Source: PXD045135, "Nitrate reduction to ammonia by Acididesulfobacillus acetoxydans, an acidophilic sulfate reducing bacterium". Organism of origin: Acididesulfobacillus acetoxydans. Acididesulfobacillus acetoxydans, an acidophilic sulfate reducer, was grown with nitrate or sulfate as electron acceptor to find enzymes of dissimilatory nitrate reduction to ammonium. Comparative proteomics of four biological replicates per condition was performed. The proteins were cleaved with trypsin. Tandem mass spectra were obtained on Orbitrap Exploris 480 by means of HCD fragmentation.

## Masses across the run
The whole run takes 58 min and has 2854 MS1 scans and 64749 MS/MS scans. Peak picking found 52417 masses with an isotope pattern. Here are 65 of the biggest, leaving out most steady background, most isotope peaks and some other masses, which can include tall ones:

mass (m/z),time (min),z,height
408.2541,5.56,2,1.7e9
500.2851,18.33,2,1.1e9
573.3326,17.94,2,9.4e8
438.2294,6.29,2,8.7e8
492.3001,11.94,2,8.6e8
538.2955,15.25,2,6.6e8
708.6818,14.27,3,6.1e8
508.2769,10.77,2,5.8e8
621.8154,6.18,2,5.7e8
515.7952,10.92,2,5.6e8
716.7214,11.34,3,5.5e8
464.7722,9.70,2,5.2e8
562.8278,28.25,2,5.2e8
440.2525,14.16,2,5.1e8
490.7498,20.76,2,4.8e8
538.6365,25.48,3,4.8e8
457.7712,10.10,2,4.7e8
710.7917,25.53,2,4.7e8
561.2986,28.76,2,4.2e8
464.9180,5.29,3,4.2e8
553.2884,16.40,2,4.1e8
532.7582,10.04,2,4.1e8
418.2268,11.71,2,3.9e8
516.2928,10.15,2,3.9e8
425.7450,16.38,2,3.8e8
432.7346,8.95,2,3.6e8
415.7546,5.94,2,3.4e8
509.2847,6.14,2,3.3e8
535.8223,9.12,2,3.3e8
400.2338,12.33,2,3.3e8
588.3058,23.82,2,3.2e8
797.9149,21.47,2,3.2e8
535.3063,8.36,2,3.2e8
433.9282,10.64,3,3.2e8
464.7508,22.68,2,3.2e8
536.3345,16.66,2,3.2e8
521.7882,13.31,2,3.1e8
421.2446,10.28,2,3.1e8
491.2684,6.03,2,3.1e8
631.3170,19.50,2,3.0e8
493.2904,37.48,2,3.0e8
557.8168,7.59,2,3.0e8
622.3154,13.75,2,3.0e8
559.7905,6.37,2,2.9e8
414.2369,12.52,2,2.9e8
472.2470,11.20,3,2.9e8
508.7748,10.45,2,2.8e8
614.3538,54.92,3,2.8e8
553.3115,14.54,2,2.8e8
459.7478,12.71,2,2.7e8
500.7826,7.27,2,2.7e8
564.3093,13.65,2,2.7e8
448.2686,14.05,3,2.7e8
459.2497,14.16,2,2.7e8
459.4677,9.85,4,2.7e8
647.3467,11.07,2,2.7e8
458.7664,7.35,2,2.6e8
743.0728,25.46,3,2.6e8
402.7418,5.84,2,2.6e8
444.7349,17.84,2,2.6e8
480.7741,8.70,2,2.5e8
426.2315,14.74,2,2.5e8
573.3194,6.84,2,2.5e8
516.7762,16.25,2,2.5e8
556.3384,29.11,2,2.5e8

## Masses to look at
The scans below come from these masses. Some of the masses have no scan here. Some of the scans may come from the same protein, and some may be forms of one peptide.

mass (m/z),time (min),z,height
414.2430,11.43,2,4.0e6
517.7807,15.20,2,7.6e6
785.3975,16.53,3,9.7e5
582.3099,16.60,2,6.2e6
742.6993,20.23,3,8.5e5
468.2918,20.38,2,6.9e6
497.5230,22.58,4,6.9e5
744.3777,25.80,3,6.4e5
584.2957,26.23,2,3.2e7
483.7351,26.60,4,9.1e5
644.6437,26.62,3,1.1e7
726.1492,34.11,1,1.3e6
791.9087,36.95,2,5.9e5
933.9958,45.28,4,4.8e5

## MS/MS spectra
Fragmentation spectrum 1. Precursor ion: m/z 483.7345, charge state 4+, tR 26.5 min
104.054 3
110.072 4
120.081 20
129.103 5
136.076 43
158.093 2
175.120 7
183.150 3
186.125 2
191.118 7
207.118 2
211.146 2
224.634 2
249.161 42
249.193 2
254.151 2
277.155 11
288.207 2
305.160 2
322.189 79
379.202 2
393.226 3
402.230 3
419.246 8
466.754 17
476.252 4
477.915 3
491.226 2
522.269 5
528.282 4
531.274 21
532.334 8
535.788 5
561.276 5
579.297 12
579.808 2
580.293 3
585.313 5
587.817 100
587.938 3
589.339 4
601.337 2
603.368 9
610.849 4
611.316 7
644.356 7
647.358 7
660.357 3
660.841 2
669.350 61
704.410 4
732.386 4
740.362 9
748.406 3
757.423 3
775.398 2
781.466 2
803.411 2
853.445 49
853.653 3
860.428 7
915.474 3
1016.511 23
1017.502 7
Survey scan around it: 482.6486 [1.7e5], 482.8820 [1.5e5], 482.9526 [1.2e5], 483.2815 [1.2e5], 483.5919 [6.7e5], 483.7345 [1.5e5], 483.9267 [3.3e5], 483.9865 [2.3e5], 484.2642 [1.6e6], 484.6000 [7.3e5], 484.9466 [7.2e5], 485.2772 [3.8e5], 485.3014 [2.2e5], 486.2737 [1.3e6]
ID: AFLEHWDETAFTAHTR
Chance of being right: 0.90
Marked peaks:
175.120: y1
207.118: y3 2+
585.313: y5
732.386: y6
803.411: y7
491.226: y12 3+
158.093: y1-NH3
580.293: b5-H2O
191.118: a2
110.072: imm. H
120.081: imm. F

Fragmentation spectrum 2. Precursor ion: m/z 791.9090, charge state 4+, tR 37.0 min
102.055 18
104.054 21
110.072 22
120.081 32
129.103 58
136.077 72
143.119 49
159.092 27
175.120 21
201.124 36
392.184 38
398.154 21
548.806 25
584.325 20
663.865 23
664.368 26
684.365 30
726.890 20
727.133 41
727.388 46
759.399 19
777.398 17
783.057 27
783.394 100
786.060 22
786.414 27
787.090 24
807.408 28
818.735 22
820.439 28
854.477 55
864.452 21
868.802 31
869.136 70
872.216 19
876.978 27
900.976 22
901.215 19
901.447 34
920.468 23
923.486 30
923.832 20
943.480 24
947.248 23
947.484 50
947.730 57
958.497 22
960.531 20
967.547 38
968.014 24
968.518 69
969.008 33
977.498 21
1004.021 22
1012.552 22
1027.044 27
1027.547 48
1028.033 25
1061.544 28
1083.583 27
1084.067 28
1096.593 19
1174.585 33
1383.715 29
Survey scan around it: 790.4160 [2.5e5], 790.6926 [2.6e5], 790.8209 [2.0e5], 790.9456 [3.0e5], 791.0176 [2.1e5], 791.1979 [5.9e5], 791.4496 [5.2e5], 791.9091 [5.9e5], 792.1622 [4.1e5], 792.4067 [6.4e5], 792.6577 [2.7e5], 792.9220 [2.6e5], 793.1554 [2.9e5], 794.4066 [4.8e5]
ID: MEHYPQNVLGDKLSPELRETLQTYFR
Chance of being right: 0.90
Marked peaks:
175.120: y1
663.865: y10 2+
820.439: y13 2+
876.978: y14 2+
1027.044: y17 2+
1083.583: y18 2+
868.802: y22 3+
398.154: b3
102.055: imm. E
104.054: imm. M
110.072: imm. H
120.081: imm. F
136.077: imm. Y
664.368: y10 2+ iso1
869.136: y22 3+ iso1
1027.547: y17 2+ iso1

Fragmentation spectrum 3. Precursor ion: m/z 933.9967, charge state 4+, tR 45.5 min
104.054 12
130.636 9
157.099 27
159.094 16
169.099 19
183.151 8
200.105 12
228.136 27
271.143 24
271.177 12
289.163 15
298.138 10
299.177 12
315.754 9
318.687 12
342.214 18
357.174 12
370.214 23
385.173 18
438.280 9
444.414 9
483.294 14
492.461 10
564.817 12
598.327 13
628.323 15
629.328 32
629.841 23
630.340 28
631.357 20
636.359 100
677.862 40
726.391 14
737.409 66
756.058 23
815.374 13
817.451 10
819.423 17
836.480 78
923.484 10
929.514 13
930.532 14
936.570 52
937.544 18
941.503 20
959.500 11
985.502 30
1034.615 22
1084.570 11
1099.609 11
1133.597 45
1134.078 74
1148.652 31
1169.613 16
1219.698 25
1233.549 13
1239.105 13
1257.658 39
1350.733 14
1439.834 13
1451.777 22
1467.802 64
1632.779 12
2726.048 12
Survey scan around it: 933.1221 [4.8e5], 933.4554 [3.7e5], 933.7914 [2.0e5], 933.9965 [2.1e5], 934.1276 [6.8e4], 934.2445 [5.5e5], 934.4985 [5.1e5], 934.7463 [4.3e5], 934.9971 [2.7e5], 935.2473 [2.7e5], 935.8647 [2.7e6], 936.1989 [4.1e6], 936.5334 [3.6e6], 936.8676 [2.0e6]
ID: VGAAALDVFRQEPLPAESPFWTMANVVVTPHIGGR
Chance of being right: 0.99
Marked peaks:
289.163: y3
636.359: y6
318.687: y6 2+
737.409: y7
836.480: y8
1034.615: y10
1148.652: y11
1219.698: y12
1350.733: y13
1451.777: y14
726.391: y14 2+
819.423: y15 2+
941.503: y17 2+
1133.597: y21 2+
756.058: y21 3+
157.099: b2
228.136: b3
370.214: b5
483.294: b6
598.327: b7
564.817: b11 2+
1257.658: b12
629.328: b12 2+
677.862: b13 2+
1467.802: b14
342.214: a5
169.099: internal-PA
200.105: internal-GAA
271.143: internal-GAAA
385.173: internal-PAES
104.054: imm. M
159.094: imm. W

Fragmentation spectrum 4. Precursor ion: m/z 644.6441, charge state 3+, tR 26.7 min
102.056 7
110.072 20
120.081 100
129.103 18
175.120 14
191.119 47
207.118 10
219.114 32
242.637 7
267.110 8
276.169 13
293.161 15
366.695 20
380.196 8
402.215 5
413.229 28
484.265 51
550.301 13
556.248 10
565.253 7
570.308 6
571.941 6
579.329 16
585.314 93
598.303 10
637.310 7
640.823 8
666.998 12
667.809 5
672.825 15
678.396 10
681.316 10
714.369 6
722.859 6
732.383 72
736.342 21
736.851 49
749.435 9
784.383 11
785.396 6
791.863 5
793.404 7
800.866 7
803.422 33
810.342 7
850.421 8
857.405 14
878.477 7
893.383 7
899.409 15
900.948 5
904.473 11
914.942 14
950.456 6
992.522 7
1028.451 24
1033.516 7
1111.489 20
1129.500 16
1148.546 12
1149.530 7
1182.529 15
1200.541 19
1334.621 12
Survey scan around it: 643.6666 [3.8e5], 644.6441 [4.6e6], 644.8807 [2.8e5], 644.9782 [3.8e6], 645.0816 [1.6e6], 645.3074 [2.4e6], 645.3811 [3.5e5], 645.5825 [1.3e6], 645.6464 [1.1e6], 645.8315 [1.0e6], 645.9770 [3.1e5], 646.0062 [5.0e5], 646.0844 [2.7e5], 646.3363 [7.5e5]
Same neutral mass as scan 1, in a different charge state and at about the same time. The peaks in common include that scan's y1, y3 2+, y5, y6 and y7.
ID: AFLEHWDETAFTAHTR
Chance of being right: 0.99
Marked peaks:
175.120: y1
276.169: y2
413.229: y3
207.118: y3 2+
484.265: y4
242.637: y4 2+
585.314: y5
293.161: y5 2+
732.383: y6
366.695: y6 2+
803.422: y7
402.215: y7 2+
904.473: y8
1033.516: y9
1148.546: y10
1334.621: y11
667.809: y11 2+
736.342: y12 2+
800.866: y13 2+
857.405: y14 2+
571.941: y14 3+
219.114: b2
598.303: b5
784.383: b6
899.409: b7
1028.451: b8
1129.500: b9
565.253: b9 2+
1200.541: b10
714.369: y6-H2O
791.863: y13-H2O 2+
1111.489: b9-H2O
556.248: b9-H2O 2+
1182.529: b10-H2O
191.119: a2
570.308: a5
267.110: internal-EH
380.196: internal-LEH
102.056: imm. E
110.072: imm. H
120.081: imm. F
Probably co-isolated: PIRPDERDYMAQINEAKEFVR, charge 4, m/z 645.08; its peaks: y4 550.301, b5 579.329, y5 678.396, y6 749.435, y7 878.477, y8 992.522

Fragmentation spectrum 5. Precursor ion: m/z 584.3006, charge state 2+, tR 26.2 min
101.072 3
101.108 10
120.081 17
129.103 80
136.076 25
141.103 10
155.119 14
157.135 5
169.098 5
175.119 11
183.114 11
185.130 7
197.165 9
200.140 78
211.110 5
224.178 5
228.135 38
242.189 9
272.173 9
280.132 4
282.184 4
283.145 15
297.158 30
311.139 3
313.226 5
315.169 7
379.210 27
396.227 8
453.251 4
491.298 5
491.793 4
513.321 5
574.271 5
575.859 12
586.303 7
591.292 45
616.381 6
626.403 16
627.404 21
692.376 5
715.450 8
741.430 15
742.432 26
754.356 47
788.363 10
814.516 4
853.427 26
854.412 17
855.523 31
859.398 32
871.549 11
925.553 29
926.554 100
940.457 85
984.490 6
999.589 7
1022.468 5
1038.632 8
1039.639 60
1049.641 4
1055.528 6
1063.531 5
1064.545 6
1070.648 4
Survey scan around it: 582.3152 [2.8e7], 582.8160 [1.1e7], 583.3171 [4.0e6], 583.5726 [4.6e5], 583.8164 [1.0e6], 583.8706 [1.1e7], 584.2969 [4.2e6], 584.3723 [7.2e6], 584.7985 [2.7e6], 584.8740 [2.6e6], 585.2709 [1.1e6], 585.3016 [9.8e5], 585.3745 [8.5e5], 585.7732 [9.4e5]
ID: NLSVYPDFGR
Chance of being right: 0.99
Marked peaks:
175.119: y1
379.210: y3
591.292: y5
754.356: y6
853.427: y7
940.457: y8
228.135: b2
315.169: b3
574.271: y5-NH3
211.110: b2-NH3
297.158: b3-H2O
396.227: b4-H2O
200.140: a2
120.081: imm. F
136.076: imm. Y
Probably co-isolated: KLALDLQIPR, charge 2, m/z 583.87; its peaks: b2 242.189, y2 272.173, b3 313.226, y4 513.321, y5 626.403, y6 741.430, y8 925.553, y9 1038.632

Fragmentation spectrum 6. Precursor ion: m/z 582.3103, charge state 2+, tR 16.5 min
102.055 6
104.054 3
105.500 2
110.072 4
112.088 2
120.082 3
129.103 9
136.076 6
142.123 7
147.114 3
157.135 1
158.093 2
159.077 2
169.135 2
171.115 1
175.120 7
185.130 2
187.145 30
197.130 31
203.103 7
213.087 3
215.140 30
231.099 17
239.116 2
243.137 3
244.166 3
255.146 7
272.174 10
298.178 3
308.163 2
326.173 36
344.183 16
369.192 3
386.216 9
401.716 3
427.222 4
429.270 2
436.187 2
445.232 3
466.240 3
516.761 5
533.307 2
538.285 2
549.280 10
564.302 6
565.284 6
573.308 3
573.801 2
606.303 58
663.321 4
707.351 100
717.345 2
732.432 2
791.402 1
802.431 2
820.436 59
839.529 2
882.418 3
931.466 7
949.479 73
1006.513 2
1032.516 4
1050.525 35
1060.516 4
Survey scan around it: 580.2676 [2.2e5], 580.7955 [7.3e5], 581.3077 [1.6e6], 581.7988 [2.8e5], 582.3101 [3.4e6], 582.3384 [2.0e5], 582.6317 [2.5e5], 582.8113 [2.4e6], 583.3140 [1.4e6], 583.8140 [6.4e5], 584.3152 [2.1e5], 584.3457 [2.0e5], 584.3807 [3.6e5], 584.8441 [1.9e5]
ID: ITELTGYNPR
Chance of being right: 0.99
Marked peaks:
175.120: y1
272.174: y2
386.216: y3
549.280: y4
606.303: y5
707.351: y6
820.436: y7
949.479: y8
1050.525: y9
215.140: b2
344.183: b3
158.093: y1-NH3
255.146: y2-NH3
369.192: y3-NH3
802.431: y7-H2O
401.716: y7-H2O 2+
931.466: y8-H2O
466.240: y8-H2O 2+
1032.516: y9-H2O
516.761: y9-H2O 2+
197.130: b2-H2O
326.173: b3-H2O
187.145: a2
573.308: precursor-H2O 2+
573.801: precursor-NH3 2+
159.077: internal-TG
203.103: internal-TE-CO
213.087: internal-TE-H2O
231.099: internal-TE
243.137: internal-EL
436.187: internal-TGYN
445.232: internal-TELT
102.055: imm. E
112.088: imm. R-NH3
136.076: imm. Y

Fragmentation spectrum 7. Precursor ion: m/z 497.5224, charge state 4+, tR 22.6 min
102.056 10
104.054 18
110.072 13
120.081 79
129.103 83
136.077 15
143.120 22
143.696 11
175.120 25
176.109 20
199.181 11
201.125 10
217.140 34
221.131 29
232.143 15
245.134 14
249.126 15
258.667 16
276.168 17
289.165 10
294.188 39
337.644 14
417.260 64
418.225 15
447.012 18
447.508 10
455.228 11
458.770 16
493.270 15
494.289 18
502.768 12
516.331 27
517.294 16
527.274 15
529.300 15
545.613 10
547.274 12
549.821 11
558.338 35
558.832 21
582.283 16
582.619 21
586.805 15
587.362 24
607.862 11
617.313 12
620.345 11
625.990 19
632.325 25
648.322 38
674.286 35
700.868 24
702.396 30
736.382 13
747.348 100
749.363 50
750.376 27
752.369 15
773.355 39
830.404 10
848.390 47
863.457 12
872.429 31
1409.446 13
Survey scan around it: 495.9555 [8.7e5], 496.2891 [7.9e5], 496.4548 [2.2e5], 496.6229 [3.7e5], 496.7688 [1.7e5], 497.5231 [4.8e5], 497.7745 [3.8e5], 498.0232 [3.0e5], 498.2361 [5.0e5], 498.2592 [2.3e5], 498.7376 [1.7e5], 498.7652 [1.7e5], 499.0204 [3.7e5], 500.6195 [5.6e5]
ID: SDDREAVVKATLDAVNRK
Chance of being right: 0.99
Marked peaks:
417.260: y3
516.331: y4
258.667: y4 2+
587.362: y5
294.188: y5 2+
702.396: y6
458.770: y8 2+
494.289: y9 2+
558.338: y10 2+
607.862: y11 2+
447.012: y16 4+
674.286: b6
337.644: b6 2+
773.355: b7
872.429: b8
586.805: b11 2+
700.868: b13 2+
736.382: b14 2+
129.103: y1-H2O
549.821: y10-NH3 2+
527.274: b10-H2O 2+
493.270: precursor-NH3 4+
102.056: imm. E

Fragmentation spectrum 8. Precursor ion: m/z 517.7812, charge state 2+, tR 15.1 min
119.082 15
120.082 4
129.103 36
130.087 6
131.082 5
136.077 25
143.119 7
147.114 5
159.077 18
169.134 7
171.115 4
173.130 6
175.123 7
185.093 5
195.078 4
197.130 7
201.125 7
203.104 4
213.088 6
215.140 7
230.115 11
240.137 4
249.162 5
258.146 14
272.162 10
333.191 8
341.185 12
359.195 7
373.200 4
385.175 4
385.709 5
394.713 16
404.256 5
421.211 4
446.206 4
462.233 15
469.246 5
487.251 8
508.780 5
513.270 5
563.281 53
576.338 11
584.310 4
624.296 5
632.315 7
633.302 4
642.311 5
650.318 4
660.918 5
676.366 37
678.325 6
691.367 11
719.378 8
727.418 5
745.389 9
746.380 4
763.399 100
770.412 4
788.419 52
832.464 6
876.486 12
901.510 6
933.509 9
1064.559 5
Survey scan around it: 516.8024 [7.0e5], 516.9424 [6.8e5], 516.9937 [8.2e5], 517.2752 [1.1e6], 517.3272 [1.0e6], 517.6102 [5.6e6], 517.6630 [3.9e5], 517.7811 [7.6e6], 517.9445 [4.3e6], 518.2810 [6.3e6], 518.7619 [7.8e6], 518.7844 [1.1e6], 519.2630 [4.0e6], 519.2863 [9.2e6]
ID: TGLSLTESAR
Chance of being right: 0.99
Marked peaks:
333.191: y3
462.233: y4
563.281: y5
676.366: y6
763.399: y7
876.486: y8
933.509: y9
159.077: b2
272.162: b3
359.195: b4
745.389: y7-H2O
373.200: y7-H2O 2+
341.185: b4-H2O
131.082: a2
508.780: precursor-H2O 2+
143.119: internal-GL-CO
171.115: internal-GL
173.130: internal-LS-CO
197.130: internal-LT-H2O
201.125: internal-LS
215.140: internal-LT
240.137: internal-GLS-H2O
258.146: internal-GLS
Probably co-isolated: TQSGIYLPDTAKEK, charge 3, m/z 517.61; its peaks: y1 147.114, b2 230.115, y3 404.256, b5 487.251, y5 576.338, b6 650.318, y6 691.367, y7 788.419, y8 901.510

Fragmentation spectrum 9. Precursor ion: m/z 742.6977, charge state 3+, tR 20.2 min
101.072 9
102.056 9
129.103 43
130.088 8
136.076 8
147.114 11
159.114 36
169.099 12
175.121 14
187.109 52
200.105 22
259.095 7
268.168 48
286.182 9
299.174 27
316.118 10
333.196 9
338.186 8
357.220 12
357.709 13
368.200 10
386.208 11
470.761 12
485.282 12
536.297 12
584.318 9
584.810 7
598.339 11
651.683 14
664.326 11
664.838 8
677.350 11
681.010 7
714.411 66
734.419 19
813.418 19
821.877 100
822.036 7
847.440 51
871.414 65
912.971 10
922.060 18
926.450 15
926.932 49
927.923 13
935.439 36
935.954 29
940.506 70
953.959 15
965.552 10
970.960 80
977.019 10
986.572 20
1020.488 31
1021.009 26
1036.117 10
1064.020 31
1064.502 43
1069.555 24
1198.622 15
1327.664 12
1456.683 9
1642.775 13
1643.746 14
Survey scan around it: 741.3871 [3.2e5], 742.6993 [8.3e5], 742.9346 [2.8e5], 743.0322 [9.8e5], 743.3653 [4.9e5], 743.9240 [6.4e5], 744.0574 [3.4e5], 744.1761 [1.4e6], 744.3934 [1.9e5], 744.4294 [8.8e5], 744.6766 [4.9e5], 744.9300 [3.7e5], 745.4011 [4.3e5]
ID: VSVAQVGEEEEEPEPQRWK
Chance of being right: 0.99
Marked peaks:
147.114: y1
333.196: y2
714.411: y5
357.709: y5 2+
940.506: y7
470.761: y7 2+
1069.555: y8
664.326: y10 2+
1456.683: y11
1642.775: y13
821.877: y13 2+
871.414: y14 2+
935.439: y15 2+
970.960: y16 2+
1020.488: y17 2+
1064.020: y18 2+
187.109: b2
286.182: b3
357.220: b4
485.282: b5
129.103: y1-H2O
130.088: y1-NH3
926.450: y15-H2O 2+
926.932: y15-NH3 2+
169.099: b2-H2O
268.168: b3-H2O
159.114: a2
200.105: internal-AQ
259.095: internal-EE
299.174: internal-VAQ
316.118: internal-GEE
386.208: internal-SVAQ
101.072: imm. Q
102.056: imm. E

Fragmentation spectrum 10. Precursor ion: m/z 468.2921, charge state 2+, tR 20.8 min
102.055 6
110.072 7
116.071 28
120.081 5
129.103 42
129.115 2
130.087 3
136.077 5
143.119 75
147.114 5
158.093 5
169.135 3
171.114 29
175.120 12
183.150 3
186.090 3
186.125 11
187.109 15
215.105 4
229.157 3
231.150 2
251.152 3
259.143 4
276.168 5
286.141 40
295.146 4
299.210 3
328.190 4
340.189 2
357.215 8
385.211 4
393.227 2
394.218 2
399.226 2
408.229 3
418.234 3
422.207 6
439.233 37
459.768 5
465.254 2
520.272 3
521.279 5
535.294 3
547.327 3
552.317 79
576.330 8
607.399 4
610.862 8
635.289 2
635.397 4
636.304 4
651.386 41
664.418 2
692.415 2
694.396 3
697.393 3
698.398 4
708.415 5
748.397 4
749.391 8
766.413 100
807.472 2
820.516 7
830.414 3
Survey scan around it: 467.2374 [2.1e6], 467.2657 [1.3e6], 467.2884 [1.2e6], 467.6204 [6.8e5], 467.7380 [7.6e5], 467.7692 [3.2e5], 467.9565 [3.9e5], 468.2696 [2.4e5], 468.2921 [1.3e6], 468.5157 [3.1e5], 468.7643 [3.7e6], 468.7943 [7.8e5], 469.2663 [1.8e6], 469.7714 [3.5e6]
ID: KVFFLGKP
Chance of being right: 0.90
Marked peaks:
116.071: y1
708.415: y6
807.472: y7
635.397: b5
692.415: b6
820.516: b7
607.399: a5
664.418: a6
120.081: imm. F
Probably co-isolated: GLDVIYTR, charge 2, m/z 468.76; its peaks: b2 171.114, y1 175.120, y2 276.168, b3 286.141, b4 385.211, y3 439.233, y4 552.317, y5 651.386, y6 766.413

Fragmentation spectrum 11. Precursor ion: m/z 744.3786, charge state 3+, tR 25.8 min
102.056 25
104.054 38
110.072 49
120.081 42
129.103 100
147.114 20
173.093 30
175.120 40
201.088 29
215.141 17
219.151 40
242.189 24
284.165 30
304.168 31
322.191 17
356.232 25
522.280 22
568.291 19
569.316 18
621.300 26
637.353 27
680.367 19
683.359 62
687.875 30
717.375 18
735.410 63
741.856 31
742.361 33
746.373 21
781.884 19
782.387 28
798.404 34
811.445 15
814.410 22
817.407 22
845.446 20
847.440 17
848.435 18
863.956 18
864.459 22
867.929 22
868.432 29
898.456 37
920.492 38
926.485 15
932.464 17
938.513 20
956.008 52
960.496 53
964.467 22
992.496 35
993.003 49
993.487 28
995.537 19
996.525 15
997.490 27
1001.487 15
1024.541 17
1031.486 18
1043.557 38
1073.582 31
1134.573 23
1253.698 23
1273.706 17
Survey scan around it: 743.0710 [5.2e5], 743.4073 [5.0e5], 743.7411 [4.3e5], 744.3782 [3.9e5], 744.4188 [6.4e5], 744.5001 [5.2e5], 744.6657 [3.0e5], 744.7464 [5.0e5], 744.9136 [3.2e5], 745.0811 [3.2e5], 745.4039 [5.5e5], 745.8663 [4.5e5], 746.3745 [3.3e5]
ID: VFGMTVLGISHSGVSHPAYDR via the M+1 peak
Chance of being right: 0.90
Marked peaks:
175.120: y1
621.300: y5
1001.487: y9
741.856: y14 2+
798.404: y15 2+
898.456: y17 2+
992.496: y19 2+
304.168: b3
219.151: a2
104.054: imm. M
110.072: imm. H
120.081: imm. F
742.361: y14 2+ iso1
993.003: y19 2+ iso1

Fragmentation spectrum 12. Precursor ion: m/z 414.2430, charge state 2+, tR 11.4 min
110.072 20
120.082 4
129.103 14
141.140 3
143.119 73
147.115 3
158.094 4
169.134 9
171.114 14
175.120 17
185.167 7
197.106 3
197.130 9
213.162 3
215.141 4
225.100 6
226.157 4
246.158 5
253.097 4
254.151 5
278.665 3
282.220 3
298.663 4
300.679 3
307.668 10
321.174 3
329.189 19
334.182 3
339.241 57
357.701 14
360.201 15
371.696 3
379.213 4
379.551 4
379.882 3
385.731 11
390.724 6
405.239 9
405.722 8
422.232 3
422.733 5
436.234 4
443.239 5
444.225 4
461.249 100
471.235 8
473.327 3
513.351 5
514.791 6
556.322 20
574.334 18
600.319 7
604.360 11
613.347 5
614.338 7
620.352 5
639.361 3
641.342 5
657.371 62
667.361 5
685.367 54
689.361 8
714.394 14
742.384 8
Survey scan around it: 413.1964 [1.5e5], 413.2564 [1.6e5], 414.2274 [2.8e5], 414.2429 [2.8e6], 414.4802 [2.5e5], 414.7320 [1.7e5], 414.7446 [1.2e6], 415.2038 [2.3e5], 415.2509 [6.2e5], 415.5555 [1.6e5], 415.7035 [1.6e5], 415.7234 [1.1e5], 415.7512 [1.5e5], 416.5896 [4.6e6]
ID: GIT(-h2o)LTNAR
Chance of being right: 0.85
Next best: other, probability 0.15
Marked peaks:
175.120: y1
246.158: y2
360.201: y3
461.249: y4
574.334: y5
657.371: y6
329.189: y6 2+
385.731: y7 2+
171.114: b2
254.151: b3
158.094: y1-NH3
443.239: y4-H2O
444.225: y4-NH3
556.322: y5-H2O
278.665: y5-H2O 2+
639.361: y6-H2O
143.119: a2
226.157: a3
405.239: precursor-H2O 2+
169.134: internal-IT(-h2o)-CO
197.130: internal-IT(-h2o)
215.141: internal-LT

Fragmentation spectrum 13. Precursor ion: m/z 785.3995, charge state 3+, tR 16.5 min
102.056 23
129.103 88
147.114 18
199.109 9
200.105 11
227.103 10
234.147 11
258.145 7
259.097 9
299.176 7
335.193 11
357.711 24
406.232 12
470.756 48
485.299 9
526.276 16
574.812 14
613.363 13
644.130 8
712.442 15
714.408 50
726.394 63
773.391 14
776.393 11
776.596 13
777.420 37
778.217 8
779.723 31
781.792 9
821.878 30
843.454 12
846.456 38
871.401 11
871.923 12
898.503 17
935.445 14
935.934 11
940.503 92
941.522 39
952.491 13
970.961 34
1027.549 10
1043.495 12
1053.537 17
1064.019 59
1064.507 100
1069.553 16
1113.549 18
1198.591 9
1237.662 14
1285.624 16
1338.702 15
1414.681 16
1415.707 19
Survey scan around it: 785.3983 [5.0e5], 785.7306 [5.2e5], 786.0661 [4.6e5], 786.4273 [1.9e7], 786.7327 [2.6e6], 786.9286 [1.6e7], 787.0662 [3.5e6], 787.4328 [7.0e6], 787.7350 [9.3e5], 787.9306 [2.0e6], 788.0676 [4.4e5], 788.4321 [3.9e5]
Compared with scan 9, this peptide measures about 128.11 Da heavier. The peaks in common include scan 9's y7, y7 2+, y8, y13 2+, y14 2+, y15 2+, y16 2+ and y18 2+.
ID: KVSVAQVGEEEEEPEPQRWK
Chance of being right: 0.99
Marked peaks:
147.114: y1
714.408: y5
357.711: y5 2+
843.454: y6
940.503: y7
470.756: y7 2+
1069.553: y8
1198.591: y9
821.878: y13 2+
871.401: y14 2+
935.445: y15 2+
970.961: y16 2+
1064.019: y18 2+
1113.549: y19 2+
613.363: b6
712.442: b7
898.503: b9
1027.549: b10
1285.624: b12
1414.681: b13
129.103: y1-H2O
526.276: y8-H2O 2+
779.723: precursor-NH3 3+
199.109: internal-EP-CO
200.105: internal-AQ
227.103: internal-EP
258.145: internal-SVA
102.056: imm. E

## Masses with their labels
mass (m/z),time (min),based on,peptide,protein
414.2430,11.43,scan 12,GIT(-h2o)LTNAR,"D-isomer specific 2-hydroxyacid dehydrogenase, NAD-binding domain conserved site (A0A8S0W476)"
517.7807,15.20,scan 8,TGLSLTESAR,Homeodomain-like (A0A8S0XD72)
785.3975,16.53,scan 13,KVSVAQVGEEEEEPEPQRWK,Uncharacterized protein (A0A8S0WKQ0)
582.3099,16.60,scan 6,ITELTGYNPR,Homeodomain-like (A0A8S0XD72)
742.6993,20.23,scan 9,VSVAQVGEEEEEPEPQRWK,Uncharacterized protein (A0A8S0WKQ0)
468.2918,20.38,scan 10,KVFFLGKP,Uncharacterized protein (A0A8S0WKQ0)
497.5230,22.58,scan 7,SDDREAVVKATLDAVNRK,Uncharacterized protein (A0A8S0WKQ0)
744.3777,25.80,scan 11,VFGMTVLGISHSGVSHPAYDR via the M+1 peak,"D-isomer specific 2-hydroxyacid dehydrogenase, NAD-binding domain conserved site (A0A8S0W476)"
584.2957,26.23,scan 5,NLSVYPDFGR,"D-isomer specific 2-hydroxyacid dehydrogenase, NAD-binding domain conserved site (A0A8S0W476)"
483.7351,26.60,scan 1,AFLEHWDETAFTAHTR,Homeodomain-like (A0A8S0XD72)
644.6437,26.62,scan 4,AFLEHWDETAFTAHTR,Homeodomain-like (A0A8S0XD72)
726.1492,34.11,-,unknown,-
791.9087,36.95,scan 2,MEHYPQNVLGDKLSPELRETLQTYFR,Homeodomain-like (A0A8S0XD72)
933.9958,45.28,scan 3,VGAAALDVFRQEPLPAESPFWTMANVVVTPHIGGR,"D-isomer specific 2-hydroxyacid dehydrogenase, NAD-binding domain conserved site (A0A8S0W476)"

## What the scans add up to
- Scans 1, 2, 4, 6 and 8: 4 peptides of Homeodomain-like (DEACI_4029, A0A8S0XD72). These scans cover residues 4-19, 159-194 and 210-219 of its 236 residues.
- Scans 3, 5, 11 and 12: 4 peptides of D-isomer specific 2-hydroxyacid dehydrogenase, NAD-binding domain conserved site (DEACI_1960, A0A8S0W476). These scans cover residues 82-89, 155-175, 243-277 and 292-301 of its 312 residues.
- Scans 7, 9, 10 and 13: 4 peptides of Uncharacterized protein (DEACI_0150, A0A8S0WKQ0). These scans cover residues 68-87 and 190-214 of its 214 residues.